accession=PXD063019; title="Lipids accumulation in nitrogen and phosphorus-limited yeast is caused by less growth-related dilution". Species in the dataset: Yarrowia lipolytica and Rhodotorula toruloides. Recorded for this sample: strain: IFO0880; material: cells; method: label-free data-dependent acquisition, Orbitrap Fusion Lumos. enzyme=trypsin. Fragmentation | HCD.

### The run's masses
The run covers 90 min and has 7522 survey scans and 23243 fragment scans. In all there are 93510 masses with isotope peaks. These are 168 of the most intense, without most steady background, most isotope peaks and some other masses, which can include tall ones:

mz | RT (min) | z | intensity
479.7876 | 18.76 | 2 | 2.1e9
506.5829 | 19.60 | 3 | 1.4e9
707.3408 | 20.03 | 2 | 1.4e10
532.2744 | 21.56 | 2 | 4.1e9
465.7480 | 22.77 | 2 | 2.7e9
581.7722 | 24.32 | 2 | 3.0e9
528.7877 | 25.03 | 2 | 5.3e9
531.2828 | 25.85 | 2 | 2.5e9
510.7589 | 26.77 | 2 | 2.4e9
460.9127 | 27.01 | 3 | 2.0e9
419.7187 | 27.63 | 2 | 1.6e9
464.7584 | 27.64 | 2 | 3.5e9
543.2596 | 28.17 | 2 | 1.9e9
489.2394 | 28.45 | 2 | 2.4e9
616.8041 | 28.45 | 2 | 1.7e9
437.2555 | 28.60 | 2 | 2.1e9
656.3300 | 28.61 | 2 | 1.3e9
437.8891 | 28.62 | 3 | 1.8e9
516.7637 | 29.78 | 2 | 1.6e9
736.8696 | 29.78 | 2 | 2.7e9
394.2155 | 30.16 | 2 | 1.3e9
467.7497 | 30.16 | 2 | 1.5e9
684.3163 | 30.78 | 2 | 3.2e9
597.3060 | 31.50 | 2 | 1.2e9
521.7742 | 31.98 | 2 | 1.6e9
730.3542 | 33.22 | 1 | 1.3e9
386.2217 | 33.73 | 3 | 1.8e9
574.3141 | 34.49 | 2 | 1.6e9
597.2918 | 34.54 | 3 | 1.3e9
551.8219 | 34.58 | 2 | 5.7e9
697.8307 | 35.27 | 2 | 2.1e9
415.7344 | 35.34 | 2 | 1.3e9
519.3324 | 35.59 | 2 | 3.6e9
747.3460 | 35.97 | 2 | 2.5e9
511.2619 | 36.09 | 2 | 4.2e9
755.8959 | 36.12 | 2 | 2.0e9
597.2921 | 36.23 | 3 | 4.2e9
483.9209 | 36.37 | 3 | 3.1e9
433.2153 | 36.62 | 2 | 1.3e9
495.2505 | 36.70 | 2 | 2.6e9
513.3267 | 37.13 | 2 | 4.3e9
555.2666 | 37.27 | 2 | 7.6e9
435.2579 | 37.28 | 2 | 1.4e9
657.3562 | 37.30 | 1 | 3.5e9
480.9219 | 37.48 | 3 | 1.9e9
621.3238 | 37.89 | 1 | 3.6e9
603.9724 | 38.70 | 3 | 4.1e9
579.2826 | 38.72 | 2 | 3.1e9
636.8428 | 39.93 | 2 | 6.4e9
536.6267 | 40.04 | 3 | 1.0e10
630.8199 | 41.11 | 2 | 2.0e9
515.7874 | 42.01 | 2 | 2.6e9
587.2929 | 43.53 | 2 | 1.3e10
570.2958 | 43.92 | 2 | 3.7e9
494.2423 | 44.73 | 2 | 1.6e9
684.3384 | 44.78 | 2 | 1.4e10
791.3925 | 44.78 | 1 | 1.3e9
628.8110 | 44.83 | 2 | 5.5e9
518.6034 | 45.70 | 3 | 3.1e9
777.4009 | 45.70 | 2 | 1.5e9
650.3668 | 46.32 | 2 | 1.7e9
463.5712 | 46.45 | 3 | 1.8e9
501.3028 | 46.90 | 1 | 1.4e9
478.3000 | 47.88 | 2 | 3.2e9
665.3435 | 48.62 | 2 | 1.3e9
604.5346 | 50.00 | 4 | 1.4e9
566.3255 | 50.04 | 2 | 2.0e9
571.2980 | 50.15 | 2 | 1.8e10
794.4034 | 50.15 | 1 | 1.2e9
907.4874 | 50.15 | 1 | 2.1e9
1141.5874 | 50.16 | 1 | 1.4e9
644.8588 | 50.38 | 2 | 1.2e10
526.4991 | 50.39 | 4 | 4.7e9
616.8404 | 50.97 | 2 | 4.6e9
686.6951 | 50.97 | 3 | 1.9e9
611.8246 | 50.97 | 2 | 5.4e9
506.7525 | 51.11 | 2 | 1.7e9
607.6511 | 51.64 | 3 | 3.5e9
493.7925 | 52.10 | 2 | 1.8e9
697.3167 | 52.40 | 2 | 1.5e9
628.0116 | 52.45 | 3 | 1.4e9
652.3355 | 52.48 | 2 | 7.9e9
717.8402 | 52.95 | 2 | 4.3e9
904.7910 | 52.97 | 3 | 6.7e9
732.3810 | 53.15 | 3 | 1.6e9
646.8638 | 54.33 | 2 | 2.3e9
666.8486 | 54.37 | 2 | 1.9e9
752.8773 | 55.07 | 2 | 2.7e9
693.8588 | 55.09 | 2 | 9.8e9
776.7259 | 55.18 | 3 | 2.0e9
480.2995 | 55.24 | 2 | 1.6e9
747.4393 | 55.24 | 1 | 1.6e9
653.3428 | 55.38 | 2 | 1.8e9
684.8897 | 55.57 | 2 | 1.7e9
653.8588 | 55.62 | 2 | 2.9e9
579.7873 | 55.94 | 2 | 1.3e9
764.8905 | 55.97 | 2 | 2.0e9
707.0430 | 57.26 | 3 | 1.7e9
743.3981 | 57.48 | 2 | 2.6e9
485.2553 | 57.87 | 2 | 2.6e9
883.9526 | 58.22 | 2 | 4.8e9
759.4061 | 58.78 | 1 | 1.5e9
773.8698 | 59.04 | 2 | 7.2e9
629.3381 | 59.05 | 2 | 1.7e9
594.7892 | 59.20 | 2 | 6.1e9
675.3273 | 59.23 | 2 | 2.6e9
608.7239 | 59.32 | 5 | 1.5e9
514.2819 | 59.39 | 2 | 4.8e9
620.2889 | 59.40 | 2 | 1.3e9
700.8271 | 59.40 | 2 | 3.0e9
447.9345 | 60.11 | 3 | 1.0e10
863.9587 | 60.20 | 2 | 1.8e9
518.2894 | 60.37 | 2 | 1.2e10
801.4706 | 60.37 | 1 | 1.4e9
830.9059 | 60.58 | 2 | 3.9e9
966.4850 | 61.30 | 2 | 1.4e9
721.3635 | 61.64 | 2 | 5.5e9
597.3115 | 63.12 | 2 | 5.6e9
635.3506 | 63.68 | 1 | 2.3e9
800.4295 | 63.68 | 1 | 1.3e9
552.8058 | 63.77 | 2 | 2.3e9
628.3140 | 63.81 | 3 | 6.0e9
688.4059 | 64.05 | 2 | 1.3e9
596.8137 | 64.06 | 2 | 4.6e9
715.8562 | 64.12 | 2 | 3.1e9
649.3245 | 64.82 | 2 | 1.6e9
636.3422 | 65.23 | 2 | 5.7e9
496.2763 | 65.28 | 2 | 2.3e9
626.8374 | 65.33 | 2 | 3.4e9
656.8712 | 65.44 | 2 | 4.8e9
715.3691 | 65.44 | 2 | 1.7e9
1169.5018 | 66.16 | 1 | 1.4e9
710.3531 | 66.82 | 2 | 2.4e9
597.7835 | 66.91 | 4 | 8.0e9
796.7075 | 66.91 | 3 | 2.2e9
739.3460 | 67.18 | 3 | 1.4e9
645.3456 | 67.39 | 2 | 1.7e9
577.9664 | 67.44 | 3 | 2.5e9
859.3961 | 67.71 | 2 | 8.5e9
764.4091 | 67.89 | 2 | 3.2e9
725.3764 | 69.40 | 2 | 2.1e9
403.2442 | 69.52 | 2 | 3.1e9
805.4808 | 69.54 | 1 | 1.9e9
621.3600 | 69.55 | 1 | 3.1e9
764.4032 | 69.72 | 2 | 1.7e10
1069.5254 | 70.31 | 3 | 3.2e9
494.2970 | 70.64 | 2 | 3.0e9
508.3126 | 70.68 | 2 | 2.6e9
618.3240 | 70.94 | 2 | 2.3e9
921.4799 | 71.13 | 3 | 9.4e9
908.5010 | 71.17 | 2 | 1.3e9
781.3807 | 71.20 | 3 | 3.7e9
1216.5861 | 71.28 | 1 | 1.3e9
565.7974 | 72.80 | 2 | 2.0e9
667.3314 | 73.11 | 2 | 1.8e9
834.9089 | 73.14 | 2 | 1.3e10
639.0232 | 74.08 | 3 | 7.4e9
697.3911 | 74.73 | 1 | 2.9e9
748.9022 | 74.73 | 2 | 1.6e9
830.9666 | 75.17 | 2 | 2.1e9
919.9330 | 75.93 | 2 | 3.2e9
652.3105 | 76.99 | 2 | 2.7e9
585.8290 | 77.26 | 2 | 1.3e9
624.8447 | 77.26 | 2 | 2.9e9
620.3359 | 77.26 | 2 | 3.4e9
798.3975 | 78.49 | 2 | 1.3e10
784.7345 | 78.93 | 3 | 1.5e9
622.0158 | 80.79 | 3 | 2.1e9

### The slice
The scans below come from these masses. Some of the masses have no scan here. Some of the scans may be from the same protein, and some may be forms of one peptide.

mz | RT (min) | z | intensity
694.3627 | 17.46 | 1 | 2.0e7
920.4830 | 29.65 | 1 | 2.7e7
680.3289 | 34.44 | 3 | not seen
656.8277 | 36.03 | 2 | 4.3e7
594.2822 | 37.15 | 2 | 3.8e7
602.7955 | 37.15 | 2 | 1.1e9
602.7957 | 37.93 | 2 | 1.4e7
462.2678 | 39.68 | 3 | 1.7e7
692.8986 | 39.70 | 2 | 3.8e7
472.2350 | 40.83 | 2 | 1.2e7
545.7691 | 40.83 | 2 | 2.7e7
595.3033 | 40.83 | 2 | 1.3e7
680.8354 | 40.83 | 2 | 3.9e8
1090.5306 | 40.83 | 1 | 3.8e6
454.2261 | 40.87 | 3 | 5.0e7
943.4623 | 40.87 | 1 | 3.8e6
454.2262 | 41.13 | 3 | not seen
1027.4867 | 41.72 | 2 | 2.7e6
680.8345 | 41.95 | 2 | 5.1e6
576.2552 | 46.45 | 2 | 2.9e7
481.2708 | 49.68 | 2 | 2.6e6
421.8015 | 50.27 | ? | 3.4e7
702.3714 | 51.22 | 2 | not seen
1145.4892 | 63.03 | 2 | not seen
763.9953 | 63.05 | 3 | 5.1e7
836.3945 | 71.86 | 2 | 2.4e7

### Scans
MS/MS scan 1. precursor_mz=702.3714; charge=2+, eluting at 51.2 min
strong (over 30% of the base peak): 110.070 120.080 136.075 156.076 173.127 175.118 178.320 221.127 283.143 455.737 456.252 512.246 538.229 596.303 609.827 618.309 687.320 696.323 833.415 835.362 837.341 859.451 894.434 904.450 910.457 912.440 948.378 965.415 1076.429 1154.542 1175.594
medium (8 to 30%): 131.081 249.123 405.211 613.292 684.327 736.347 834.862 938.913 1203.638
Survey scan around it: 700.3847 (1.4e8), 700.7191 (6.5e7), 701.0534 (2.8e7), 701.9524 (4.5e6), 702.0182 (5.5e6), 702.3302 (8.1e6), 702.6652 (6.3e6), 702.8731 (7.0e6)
Assignments: no ion series assigned
Interpretation: none found

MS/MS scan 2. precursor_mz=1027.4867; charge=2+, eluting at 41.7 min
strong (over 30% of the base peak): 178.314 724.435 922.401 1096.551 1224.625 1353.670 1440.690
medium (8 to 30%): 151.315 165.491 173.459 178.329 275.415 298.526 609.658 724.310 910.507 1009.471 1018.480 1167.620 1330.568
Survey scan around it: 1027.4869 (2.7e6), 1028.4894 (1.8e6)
Assignments: 724.44 = y8 | 1440.69 = y16 | 1224.63 = y14 | 1096.55 = y12 | 1353.67 = y15 | 910.51 = y10 | 1167.62 = y13 | 1018.48 = precursor-H2O^2+
Interpretation: AGAEGEVSEGAGEGEPPALGAAK
Est. probability: 0.90

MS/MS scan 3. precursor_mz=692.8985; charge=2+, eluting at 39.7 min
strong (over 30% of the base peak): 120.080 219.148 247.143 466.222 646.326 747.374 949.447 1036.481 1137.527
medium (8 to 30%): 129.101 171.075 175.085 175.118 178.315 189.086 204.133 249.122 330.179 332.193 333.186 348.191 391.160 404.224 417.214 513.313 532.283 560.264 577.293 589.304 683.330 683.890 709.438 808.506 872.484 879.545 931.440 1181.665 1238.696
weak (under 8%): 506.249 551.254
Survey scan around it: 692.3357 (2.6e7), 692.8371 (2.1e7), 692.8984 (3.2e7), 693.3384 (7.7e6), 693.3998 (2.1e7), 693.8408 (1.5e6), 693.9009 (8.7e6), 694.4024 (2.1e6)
Assignments: 513.31 = b5 | 1181.67 = b13 | 204.13 = y2 | 872.48 = y10 | 808.51 = b8 | 683.89 = precursor-H2O^2+ | 1238.70 = b14 | 577.29 = y7 | 879.55 = b9 | 709.44 = b7 | 332.19 = y4 | 560.26 = y7-NH3 | 129.10 = y1-H2O | 506.25 = y6
Interpretation: RSVGIPVVASSGAGK
Est. probability: 0.99

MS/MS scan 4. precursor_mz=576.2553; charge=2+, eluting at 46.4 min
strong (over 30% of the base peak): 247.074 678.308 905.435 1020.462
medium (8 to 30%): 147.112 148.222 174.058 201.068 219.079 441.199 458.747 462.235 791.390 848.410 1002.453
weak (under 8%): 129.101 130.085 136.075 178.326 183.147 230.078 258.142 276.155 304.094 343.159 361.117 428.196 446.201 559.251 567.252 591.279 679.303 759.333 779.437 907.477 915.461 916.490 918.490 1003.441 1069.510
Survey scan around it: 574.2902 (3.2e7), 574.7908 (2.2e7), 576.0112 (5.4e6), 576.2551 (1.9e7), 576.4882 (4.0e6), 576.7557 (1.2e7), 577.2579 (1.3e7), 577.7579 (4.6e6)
Assignments: 1020.46 = y9 | 905.44 = y8 | 678.31 = y5 | 247.07 = b2 | 219.08 = a2 | 462.24 = y3 | 791.39 = y6 | 147.11 = y1 | 848.41 = y7 | 1002.45 = y9-H2O | 343.16 = int. DGGL | 276.16 = y2 | 129.10 = y1-H2O | 591.28 = y4 | 230.08 = int. DGG | 1003.44 = y9-NH3 | 567.25 = precursor-H2O^2+ | 258.14 = y2-H2O | 130.09 = y1-NH3 | 361.12 = b4 | 304.09 = b3
Interpretation: MDGGLSEWEK
Est. probability: 0.99

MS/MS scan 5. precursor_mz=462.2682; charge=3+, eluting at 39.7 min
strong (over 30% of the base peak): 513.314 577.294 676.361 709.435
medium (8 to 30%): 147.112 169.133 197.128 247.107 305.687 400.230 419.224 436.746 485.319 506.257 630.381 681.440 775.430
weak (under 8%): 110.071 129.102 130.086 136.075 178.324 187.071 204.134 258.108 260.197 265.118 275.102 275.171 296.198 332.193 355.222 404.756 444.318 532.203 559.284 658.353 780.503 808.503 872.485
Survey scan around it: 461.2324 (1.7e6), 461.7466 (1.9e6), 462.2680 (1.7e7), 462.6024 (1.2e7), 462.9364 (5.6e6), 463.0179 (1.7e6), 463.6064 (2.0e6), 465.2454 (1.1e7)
The same neutral mass as scan 3, at another charge and at about the same time. Recurring here: scan 3's b5, b7, b8, y2, y4, y6, y7 and y10.
Assignments: 513.31 = b5 | 676.36 = y8 | 577.29 = y7 | 709.44 = b7 | 485.32 = a5 | 506.26 = y6 | 305.69 = b6^2+ | 400.23 = b4 | 436.75 = y10^2+ | 169.13 = int. PV-CO | 681.44 = a7 | 419.22 = y5 | 197.13 = int. PV | 775.43 = y9 | 147.11 = y1 | 332.19 = y4 | 872.49 = y10 | 204.13 = y2 | 808.50 = b8 | 129.10 = y1-H2O | 130.09 = y1-NH3 | 404.76 = b8^2+ | 355.22 = b7^2+ | 275.17 = y3 | 559.28 = y7-H2O | 780.50 = a8 | 296.20 = int. PVV | 658.35 = y8-H2O
Interpretation: RSVGIPVVASSGAGK
Est. probability: 0.99

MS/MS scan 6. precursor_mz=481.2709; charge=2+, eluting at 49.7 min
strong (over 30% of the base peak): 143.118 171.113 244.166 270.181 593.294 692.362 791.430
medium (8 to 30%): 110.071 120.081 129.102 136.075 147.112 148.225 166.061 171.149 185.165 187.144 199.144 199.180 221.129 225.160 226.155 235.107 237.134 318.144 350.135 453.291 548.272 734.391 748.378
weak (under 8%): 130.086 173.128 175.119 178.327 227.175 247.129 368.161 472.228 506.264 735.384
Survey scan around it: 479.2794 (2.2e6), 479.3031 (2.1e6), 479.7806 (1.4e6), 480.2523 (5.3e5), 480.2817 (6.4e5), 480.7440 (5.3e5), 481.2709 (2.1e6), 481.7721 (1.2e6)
Assignments: 791.43 = y7 | 244.17 = y2 | 143.12 = a2 | 692.36 = y6 | 593.29 = y5 | 171.11 = b2 | 270.18 = b3 | 171.15 = int. VV-CO | 199.14 = int. VV | 147.11 = y1 | 129.10 = y1-H2O | 120.08 = imm(F) | 350.14 = int. SFD | 226.16 = y2-H2O | 235.11 = int. SF | 506.26 = y4 | 130.09 = y1-NH3
Interpretation: AVVVSFDPK
Est. probability: 0.99

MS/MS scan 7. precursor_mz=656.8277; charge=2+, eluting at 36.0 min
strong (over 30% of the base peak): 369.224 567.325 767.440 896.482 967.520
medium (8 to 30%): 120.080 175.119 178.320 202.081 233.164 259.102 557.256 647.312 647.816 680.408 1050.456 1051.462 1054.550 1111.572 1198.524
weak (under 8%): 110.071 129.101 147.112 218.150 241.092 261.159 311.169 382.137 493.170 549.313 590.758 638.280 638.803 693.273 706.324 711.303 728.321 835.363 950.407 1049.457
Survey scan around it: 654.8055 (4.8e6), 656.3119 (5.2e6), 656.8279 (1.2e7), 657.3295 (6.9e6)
Assignments: 567.33 = y5 | 767.44 = y7 | 896.48 = y8 | 369.22 = y3 | 967.52 = y9 | 1111.57 = y11 | 1054.55 = y10 | 202.08 = b2 | 680.41 = y6 | 259.10 = b3 | 647.82 = precursor-H2O^2+ | 175.12 = y1 | 728.32 = b8-H2O | 241.09 = b3-H2O | 549.31 = y5-H2O
Interpretation: SNGSAESLPTPPR
Est. probability: 0.99

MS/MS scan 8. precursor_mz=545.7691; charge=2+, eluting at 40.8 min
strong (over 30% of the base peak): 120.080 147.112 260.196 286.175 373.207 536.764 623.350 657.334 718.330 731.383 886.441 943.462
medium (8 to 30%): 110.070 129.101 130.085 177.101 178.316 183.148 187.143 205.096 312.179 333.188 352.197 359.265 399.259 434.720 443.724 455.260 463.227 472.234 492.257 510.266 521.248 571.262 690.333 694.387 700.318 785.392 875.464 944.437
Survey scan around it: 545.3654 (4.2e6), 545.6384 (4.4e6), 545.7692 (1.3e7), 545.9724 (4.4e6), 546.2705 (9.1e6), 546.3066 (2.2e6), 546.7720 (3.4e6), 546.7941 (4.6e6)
Assignments: 373.21 = y3 | 120.08 = imm(F) | 943.46 = y8 | 536.76 = precursor-H2O^2+ | 657.33 = y5 | 718.33 = b6 | 886.44 = y7 | 147.11 = y1 | 472.23 = y8^2+ | 443.72 = y7^2+ | 205.10 = b2 | 434.72 = y7-H2O^2+ | 510.27 = y4 | 463.23 = y8-H2O^2+ | 785.39 = y6 | 690.33 = a6 | 129.10 = y1-H2O | 177.10 = a2 | 492.26 = y4-H2O | 130.09 = y1-NH3 | 700.32 = b6-H2O | 110.07 = imm(H)
Interpretation: FGTQFHPEK
Est. probability: 0.99

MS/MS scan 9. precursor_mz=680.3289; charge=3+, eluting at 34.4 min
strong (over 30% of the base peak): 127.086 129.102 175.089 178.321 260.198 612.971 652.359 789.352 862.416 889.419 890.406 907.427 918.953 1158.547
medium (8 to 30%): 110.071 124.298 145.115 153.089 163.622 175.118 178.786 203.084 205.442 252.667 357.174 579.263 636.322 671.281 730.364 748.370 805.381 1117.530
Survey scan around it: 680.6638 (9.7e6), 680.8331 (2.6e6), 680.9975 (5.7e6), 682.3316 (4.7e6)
Assignments: no ion series assigned
Interpretation: unidentified

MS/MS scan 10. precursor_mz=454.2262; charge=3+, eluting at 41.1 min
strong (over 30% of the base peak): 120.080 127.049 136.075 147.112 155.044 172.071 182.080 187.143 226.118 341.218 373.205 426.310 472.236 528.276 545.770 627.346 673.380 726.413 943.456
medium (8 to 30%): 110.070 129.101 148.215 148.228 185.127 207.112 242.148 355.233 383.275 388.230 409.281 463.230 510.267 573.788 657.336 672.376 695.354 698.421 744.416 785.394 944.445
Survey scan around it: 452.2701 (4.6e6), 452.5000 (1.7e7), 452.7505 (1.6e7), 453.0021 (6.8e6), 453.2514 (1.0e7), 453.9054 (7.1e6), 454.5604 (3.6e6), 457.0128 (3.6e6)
Against scan 8, this peptide measures about 270.13 Da heavier. Shared peaks include that scan's y1, y3, y4, y5, y6, y8 and y8^2+.
Assignments: 172.07 = b2 | 120.08 = imm(F) | 373.21 = y3 | 472.24 = y8^2+ | 545.77 = y9^2+ | 943.46 = y8 | 155.04 = b2-NH3 | 147.11 = y1 | 463.23 = y8-H2O^2+ | 657.34 = y5 | 129.10 = y1-H2O | 510.27 = y4 | 785.39 = y6 | 110.07 = imm(H)
Interpretation: GNVFGTQFHPEK
Est. probability: 0.99

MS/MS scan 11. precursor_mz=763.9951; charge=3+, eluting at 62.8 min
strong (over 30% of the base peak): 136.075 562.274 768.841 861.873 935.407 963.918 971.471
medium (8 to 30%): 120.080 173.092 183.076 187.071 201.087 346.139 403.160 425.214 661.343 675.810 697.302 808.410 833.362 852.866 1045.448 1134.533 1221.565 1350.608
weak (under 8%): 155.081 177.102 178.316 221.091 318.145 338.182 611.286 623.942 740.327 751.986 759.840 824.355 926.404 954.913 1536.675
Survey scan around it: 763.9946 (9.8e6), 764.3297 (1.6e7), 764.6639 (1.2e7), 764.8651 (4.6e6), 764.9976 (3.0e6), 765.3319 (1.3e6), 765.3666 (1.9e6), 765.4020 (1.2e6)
Assignments: 861.87 = y14^2+ | 963.92 = y16^2+ | 136.08 = imm(Y) | 768.84 = y12^2+ | 562.27 = y4 | 971.47 = y7 | 935.41 = y15^2+ | 808.41 = y6 | 403.16 = b4-H2O | 1221.57 = y9 | 1045.45 = y17^2+ | 346.14 = b3-H2O | 120.08 = imm(F) | 425.21 = y3 | 1134.53 = y8 | 1350.61 = y10 | 661.34 = y5 | 833.36 = y13^2+ | 201.09 = b2 | 173.09 = a2 | 697.30 = y17^3+ | 852.87 = y14-H2O^2+ | 675.81 = y10^2+ | 183.08 = b2-H2O | 187.07 = int. GE | 611.29 = y9^2+ | 954.91 = y16-H2O^2+ | 1536.68 = y12 | 740.33 = y11^2+ | 824.36 = y13-H2O^2+ | 221.09 = int. YG | 338.18 = y2 | 926.40 = y15-H2O^2+ | 759.84 = y12-H2O^2+
Interpretation: EAYGFGEGEESYYFVHSYR
Est. probability: 0.99

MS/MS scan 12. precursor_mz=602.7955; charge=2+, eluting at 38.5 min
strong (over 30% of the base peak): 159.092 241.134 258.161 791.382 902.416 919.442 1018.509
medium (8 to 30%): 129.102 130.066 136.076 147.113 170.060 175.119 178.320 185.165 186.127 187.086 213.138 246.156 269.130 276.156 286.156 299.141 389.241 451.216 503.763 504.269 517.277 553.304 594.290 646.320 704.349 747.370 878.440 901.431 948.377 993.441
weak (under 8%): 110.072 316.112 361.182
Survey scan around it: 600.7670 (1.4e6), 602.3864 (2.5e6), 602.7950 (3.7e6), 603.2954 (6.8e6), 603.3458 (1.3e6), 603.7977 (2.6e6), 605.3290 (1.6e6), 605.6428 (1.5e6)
Assignments: 258.16 = a2 | 919.44 = y8 | 902.42 = y8-NH3 | 791.38 = y7 | 159.09 = imm(W) | 1018.51 = y9 | 286.16 = b2 | 901.43 = y8-H2O | 594.29 = precursor-NH3^2+ | 147.11 = y1 | 389.24 = y3 | 504.27 = y4 | 129.10 = y1-H2O | 704.35 = y6 | 451.22 = y8-H2O^2+ | 276.16 = y2
Interpretation: WVQSAEDIEK
Est. probability: 0.95

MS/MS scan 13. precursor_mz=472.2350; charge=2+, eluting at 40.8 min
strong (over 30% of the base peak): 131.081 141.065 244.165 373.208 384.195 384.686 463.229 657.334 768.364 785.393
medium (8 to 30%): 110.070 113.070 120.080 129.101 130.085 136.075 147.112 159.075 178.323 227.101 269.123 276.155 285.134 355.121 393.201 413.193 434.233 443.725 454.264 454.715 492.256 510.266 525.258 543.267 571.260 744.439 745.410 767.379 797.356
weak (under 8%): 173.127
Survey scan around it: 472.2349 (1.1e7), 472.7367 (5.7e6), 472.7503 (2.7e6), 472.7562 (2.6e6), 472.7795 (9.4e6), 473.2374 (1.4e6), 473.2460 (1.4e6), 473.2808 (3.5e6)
Relative to scan 8, the neutral mass is about 147.07 Da lighter. The two peak together, so the shorter may have broken off the longer in the ion source. Recurring here: scan 8's y1, y3, y4, y5, y6 and y7^2+. Moved by the same mass: scan 8's b6 to 571.26 (b5 here).
Assignments: 373.21 = y3 | 463.23 = precursor-H2O^2+ | 657.33 = y5 | 785.39 = y6 | 384.69 = y6-NH3^2+ | 131.08 = a2 | 384.20 = y6-H2O^2+ | 768.36 = y6-NH3 | 141.07 = b2-H2O | 147.11 = y1 | 159.08 = b2 | 510.27 = y4 | 443.73 = y7^2+ | 571.26 = b5 | 110.07 = imm(H) | 227.10 = int. PE | 543.27 = a5 | 269.12 = b3-H2O | 413.19 = int. QFH | 393.20 = y6^2+ | 129.10 = y1-H2O | 130.09 = y1-NH3 | 767.38 = y6-H2O | 492.26 = y4-H2O | 285.13 = int. FH | 276.16 = y2 | 797.36 = b7 | 120.08 = imm(F)
Interpretation: GTQFHPEK
Est. probability: 0.99

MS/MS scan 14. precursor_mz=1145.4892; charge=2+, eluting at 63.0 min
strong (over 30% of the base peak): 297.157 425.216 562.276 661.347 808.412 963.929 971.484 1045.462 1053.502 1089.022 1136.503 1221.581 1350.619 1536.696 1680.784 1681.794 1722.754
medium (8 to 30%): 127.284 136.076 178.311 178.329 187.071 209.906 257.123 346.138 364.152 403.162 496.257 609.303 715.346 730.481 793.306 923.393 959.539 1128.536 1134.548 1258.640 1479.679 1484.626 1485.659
The same neutral mass as scan 11, at another charge and at about the same time. Shared peaks include scan 11's y6, y7, y8, y9, y10, y12, y16^2+ and y17^2+.
Assignments: 425.22 = y3 | 562.28 = y4 | 1722.75 = y14 | 1136.50 = precursor-H2O^2+ | 971.48 = y7 | 808.41 = y6 | 1221.58 = y9 | 661.35 = y5 | 1536.70 = y12 | 963.93 = y16^2+ | 1350.62 = y10 | 1045.46 = y17^2+ | 1134.55 = y8 | 1479.68 = y11 | 136.08 = imm(Y) | 403.16 = b4-H2O | 346.14 = b3-H2O | 364.15 = b3
Interpretation: EAYGFGEGEESYYFVHSYR
Est. probability: 0.99

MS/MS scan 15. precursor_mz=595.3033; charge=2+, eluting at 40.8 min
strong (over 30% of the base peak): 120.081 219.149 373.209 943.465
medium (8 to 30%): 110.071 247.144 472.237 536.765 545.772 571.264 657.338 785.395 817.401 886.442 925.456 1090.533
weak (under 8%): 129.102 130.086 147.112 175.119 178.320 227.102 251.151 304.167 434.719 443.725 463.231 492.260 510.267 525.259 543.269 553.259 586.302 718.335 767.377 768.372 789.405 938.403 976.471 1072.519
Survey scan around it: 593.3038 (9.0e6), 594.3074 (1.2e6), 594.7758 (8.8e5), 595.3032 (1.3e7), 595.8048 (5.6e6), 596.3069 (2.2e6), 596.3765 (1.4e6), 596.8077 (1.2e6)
Relative to scan 8, this peptide measures about 99.07 Da heavier. The two peak together, so the shorter may have broken off the longer in the ion source. Recurring here: that scan's y3, y4, y5, y6, y7, y7^2+, y8 and y8^2+. Shifted by that mass: scan 8's b2 to 304.17 (b3 here), b6 to 817.40 (b7 here).
Assignments: 943.47 = y8 | 219.15 = a2 | 120.08 = imm(F) | 373.21 = y3 | 545.77 = y9^2+ | 1090.53 = y9 | 247.14 = b2 | 925.46 = y8-H2O | 472.24 = y8^2+ | 886.44 = y7 | 536.77 = y9-H2O^2+ | 657.34 = y5 | 817.40 = b7 | 785.40 = y6 | 110.07 = imm(H) | 510.27 = y4 | 463.23 = y8-H2O^2+ | 586.30 = precursor-H2O^2+ | 147.11 = y1 | 768.37 = y6-NH3 | 789.41 = a7 | 443.73 = y7^2+ | 227.10 = int. PE | 304.17 = b3 | 492.26 = y4-H2O | 767.38 = y6-H2O | 129.10 = y1-H2O | 434.72 = y7-H2O^2+ | 1072.52 = y9-H2O | 130.09 = y1-NH3
Interpretation: VFGTQFHPEK
Est. probability: 0.99

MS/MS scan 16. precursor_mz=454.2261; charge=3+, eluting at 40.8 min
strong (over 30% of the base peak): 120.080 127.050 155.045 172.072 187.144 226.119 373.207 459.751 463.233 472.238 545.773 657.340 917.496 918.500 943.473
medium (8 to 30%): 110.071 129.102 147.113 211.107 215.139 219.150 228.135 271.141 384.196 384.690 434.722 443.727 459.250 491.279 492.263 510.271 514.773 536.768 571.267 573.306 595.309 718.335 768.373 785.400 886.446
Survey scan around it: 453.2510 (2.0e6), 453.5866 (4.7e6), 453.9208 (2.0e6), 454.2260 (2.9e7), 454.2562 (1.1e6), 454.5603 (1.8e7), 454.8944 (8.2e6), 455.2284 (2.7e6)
Same precursor as scan 10 and at about the same time. The peaks in common include that scan's y1, y3, y4, y5, y6, y8, y8^2+ and y9^2+.
Assignments: 172.07 = b2 | 373.21 = y3 | 472.24 = y8^2+ | 545.77 = y9^2+ | 120.08 = imm(F) | 943.47 = y8 | 657.34 = y5 | 463.23 = y8-H2O^2+ | 155.05 = b2-NH3 | 785.40 = y6 | 536.77 = y9-H2O^2+ | 271.14 = b3 | 443.73 = y7^2+ | 147.11 = y1 | 434.72 = y7-H2O^2+ | 886.45 = y7 | 510.27 = y4 | 768.37 = y6-NH3 | 492.26 = y4-H2O | 129.10 = y1-H2O | 595.31 = y10^2+ | 384.20 = y6-H2O^2+ | 384.69 = y6-NH3^2+ | 110.07 = imm(H)
Interpretation: GNVFGTQFHPEK
Est. probability: 0.99

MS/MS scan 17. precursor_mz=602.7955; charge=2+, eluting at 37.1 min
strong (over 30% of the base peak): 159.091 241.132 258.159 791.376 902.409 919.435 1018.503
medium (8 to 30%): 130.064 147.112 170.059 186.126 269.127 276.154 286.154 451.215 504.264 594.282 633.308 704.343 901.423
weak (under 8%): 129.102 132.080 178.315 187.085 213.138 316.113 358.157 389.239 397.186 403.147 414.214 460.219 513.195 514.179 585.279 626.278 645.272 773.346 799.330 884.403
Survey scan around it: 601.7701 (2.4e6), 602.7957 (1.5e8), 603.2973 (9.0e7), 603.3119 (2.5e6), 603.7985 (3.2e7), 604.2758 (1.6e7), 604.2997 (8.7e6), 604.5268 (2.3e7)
Same precursor as scan 12. Shared peaks include scan 12's y1, y2, y3, y4, y6, y7, y8 and y9.
Assignments: 258.16 = a2 | 919.44 = y8 | 902.41 = y8-NH3 | 791.38 = y7 | 159.09 = imm(W) | 1018.50 = y9 | 286.15 = b2 | 594.28 = precursor-NH3^2+ | 901.42 = y8-H2O | 704.34 = y6 | 451.22 = y8-H2O^2+ | 504.26 = y4 | 633.31 = y5 | 147.11 = y1 | 276.15 = y2 | 414.21 = b3 | 389.24 = y3 | 403.15 = int. SAED | 460.22 = y8^2+ | 397.19 = b3-NH3 | 316.11 = int. AED | 129.10 = y1-H2O | 358.16 = int. EDI | 799.33 = b7-NH3
Interpretation: WVQSAEDIEK
Est. probability: 0.99

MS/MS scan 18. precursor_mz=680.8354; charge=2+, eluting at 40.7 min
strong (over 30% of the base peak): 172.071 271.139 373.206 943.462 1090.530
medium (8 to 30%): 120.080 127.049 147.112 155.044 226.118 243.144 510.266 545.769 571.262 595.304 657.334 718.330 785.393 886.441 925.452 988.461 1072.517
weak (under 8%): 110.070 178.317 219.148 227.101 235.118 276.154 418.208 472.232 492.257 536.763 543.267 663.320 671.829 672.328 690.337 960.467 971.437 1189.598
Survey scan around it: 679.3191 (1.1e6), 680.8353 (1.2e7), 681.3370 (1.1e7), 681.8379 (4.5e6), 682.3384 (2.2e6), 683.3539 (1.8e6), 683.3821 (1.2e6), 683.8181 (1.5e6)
Same neutral mass as scan 16, at another charge and at about the same time. The peaks in common include scan 16's y4, y5, y6, y7, y8, y8^2+, y9^2+ and y10^2+.
Assignments: 943.46 = y8 | 172.07 = b2 | 1090.53 = y9 | 373.21 = y3 | 271.14 = b3 | 545.77 = y9^2+ | 155.04 = b2-NH3 | 886.44 = y7 | 988.46 = b9 | 595.30 = y10^2+ | 243.14 = a3 | 510.27 = y4 | 657.33 = y5 | 120.08 = imm(F) | 925.45 = y8-H2O | 785.39 = y6 | 1072.52 = y9-H2O | 147.11 = y1 | 672.33 = precursor-NH3^2+ | 1189.60 = y10 | 492.26 = y4-H2O | 543.27 = b10^2+ | 110.07 = imm(H) | 960.47 = a9 | 536.76 = y9-H2O^2+ | 227.10 = int. PE | 671.83 = precursor-H2O^2+ | 276.15 = y2 | 418.21 = b4 | 235.12 = int. HP | 971.44 = b9-NH3 | 472.23 = y8^2+
Interpretation: GNVFGTQFHPEK
Est. probability: 0.99

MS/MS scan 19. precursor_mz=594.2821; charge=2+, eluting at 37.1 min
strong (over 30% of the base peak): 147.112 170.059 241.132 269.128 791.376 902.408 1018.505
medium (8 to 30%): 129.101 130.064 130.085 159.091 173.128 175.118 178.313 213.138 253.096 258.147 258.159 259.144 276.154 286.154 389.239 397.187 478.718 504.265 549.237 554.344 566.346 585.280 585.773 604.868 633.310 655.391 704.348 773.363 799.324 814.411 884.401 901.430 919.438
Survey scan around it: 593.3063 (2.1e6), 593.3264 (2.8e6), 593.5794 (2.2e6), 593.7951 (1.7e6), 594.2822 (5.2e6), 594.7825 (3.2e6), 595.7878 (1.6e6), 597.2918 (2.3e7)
Assignments: no ion series assigned
Interpretation: not identified

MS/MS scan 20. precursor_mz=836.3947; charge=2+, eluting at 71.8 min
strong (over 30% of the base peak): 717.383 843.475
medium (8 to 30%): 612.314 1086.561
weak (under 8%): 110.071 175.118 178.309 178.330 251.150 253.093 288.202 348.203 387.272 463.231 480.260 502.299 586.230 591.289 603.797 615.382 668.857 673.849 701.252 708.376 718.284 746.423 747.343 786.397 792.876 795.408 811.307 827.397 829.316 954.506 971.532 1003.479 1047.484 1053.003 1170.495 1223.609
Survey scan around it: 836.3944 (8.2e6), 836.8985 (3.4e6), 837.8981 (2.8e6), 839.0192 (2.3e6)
Assignments: 717.38 = y12^2+ | 843.48 = y7 | 612.31 = y10^2+ | 1086.56 = y9 | 971.53 = y8 | 591.29 = int. PLHDQ | 829.32 = b7 | 502.30 = y4 | 387.27 = y3 | 110.07 = imm(H) | 348.20 = int. PLH | 463.23 = int. PLHD | 708.38 = y12-H2O^2+ | 175.12 = y1 | 668.86 = y11^2+ | 1223.61 = y10 | 792.88 = y13^2+ | 954.51 = y8-NH3 | 615.38 = y5 | 586.23 = b5 | 288.20 = y2 | 603.80 = y10-NH3^2+ | 811.31 = b7-H2O | 701.25 = b6 | 253.09 = int. HD | 827.40 = precursor-H2O^2+ | 746.42 = y6 | 1170.50 = b10 | 251.15 = int. LH
Interpretation: SC(triox)PLHDQPMLDVIR
Est. probability: 0.90

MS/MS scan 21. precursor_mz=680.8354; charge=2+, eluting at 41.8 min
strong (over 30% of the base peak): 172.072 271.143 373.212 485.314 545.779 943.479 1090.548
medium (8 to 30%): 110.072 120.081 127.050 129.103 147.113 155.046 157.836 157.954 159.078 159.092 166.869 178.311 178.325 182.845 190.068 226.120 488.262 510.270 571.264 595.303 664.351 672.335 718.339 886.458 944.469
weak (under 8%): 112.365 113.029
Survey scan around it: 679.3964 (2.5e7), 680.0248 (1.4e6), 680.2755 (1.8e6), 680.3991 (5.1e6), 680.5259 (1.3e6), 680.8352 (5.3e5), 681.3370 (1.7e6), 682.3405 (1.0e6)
The same precursor as scan 18. The peaks in common include that scan's y1, y3, y4, y7, y8, y9, y9^2+ and y10^2+.
Assignments: 1090.55 = y9 | 172.07 = b2 | 943.48 = y8 | 373.21 = y3 | 271.14 = b3 | 545.78 = y9^2+ | 155.05 = b2-NH3 | 120.08 = imm(F) | 595.30 = y10^2+ | 510.27 = y4 | 672.34 = precursor-NH3^2+ | 886.46 = y7 | 147.11 = y1 | 159.08 = int. GT | 110.07 = imm(H) | 129.10 = y1-H2O
Interpretation: GNVFGTQFHPEK
Est. probability: 0.99

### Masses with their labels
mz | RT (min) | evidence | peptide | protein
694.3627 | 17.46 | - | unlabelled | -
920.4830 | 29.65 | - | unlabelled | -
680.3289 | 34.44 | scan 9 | unlabelled | -
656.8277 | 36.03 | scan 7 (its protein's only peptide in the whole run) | SNGSAESLPTPPR | BY PROTMAP: gi|472581798|gb|EMS19513.1| cation diffusion facilitator [Rhodosporidium toruloides NP11] gi|647402534|emb|CDR48767.1| RHTO0S20e00958g1_1 [Rhodosporidium toruloides] (A0A0K3CR05) (rests on one peptide)
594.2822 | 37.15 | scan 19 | unlabelled | -
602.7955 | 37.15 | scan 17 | WVQSAEDIEK | Imidazole glycerol phosphate synthase hisHF (A0A0K3C7J2)
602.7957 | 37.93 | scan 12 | WVQSAEDIEK | Imidazole glycerol phosphate synthase hisHF (A0A0K3C7J2)
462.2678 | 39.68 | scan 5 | RSVGIPVVASSGAGK | Imidazole glycerol phosphate synthase hisHF (A0A0K3C7J2)
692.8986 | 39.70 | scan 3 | RSVGIPVVASSGAGK | Imidazole glycerol phosphate synthase hisHF (A0A0K3C7J2)
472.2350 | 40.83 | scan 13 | GTQFHPEK | Imidazole glycerol phosphate synthase hisHF (A0A0K3C7J2)
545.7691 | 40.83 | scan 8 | FGTQFHPEK | Imidazole glycerol phosphate synthase hisHF (A0A0K3C7J2)
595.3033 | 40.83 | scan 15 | VFGTQFHPEK | Imidazole glycerol phosphate synthase hisHF (A0A0K3C7J2)
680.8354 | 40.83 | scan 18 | GNVFGTQFHPEK | Imidazole glycerol phosphate synthase hisHF (A0A0K3C7J2)
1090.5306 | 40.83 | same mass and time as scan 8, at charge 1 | FGTQFHPEK | Imidazole glycerol phosphate synthase hisHF (A0A0K3C7J2)
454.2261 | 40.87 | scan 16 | GNVFGTQFHPEK | Imidazole glycerol phosphate synthase hisHF (A0A0K3C7J2)
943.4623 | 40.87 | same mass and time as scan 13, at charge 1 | GTQFHPEK | Imidazole glycerol phosphate synthase hisHF (A0A0K3C7J2)
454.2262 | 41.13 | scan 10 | GNVFGTQFHPEK | Imidazole glycerol phosphate synthase hisHF (A0A0K3C7J2)
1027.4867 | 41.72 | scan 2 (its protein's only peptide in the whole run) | AGAEGEVSEGAGEGEPPALGAAK | FGENESH: predicted gene_12.179 protein (A0A0K3CMF4) (rests on one peptide)
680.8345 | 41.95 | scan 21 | GNVFGTQFHPEK | Imidazole glycerol phosphate synthase hisHF (A0A0K3C7J2)
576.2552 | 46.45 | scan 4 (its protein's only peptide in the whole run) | MDGGLSEWEK | RHTO0S04e03092g1_1 (A0A061ANV5) (rests on one peptide)
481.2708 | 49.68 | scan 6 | AVVVSFDPK | Imidazole glycerol phosphate synthase hisHF (A0A0K3C7J2)
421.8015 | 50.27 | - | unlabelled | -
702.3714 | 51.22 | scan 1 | unlabelled | -
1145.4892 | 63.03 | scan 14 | EAYGFGEGEESYYFVHSYR | Imidazole glycerol phosphate synthase hisHF (A0A0K3C7J2)
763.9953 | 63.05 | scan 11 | EAYGFGEGEESYYFVHSYR | Imidazole glycerol phosphate synthase hisHF (A0A0K3C7J2)
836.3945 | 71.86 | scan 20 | SC(triox)PLHDQPMLDVIR | Imidazole glycerol phosphate synthase hisHF (A0A0K3C7J2)

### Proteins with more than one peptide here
- Scans 3, 5, 6, 8, 10, 11, 12, 13, 14, 15, 16, 17, 18, 20 and 21: 9 peptides of Imidazole glycerol phosphate synthase hisHF (FGENESH: predicted gene_1.639, A0A0K3C7J2). These scans cover residues 28-37, 135-153, 183-194, 357-370, 451-459 and 560-574 of its 620 residues.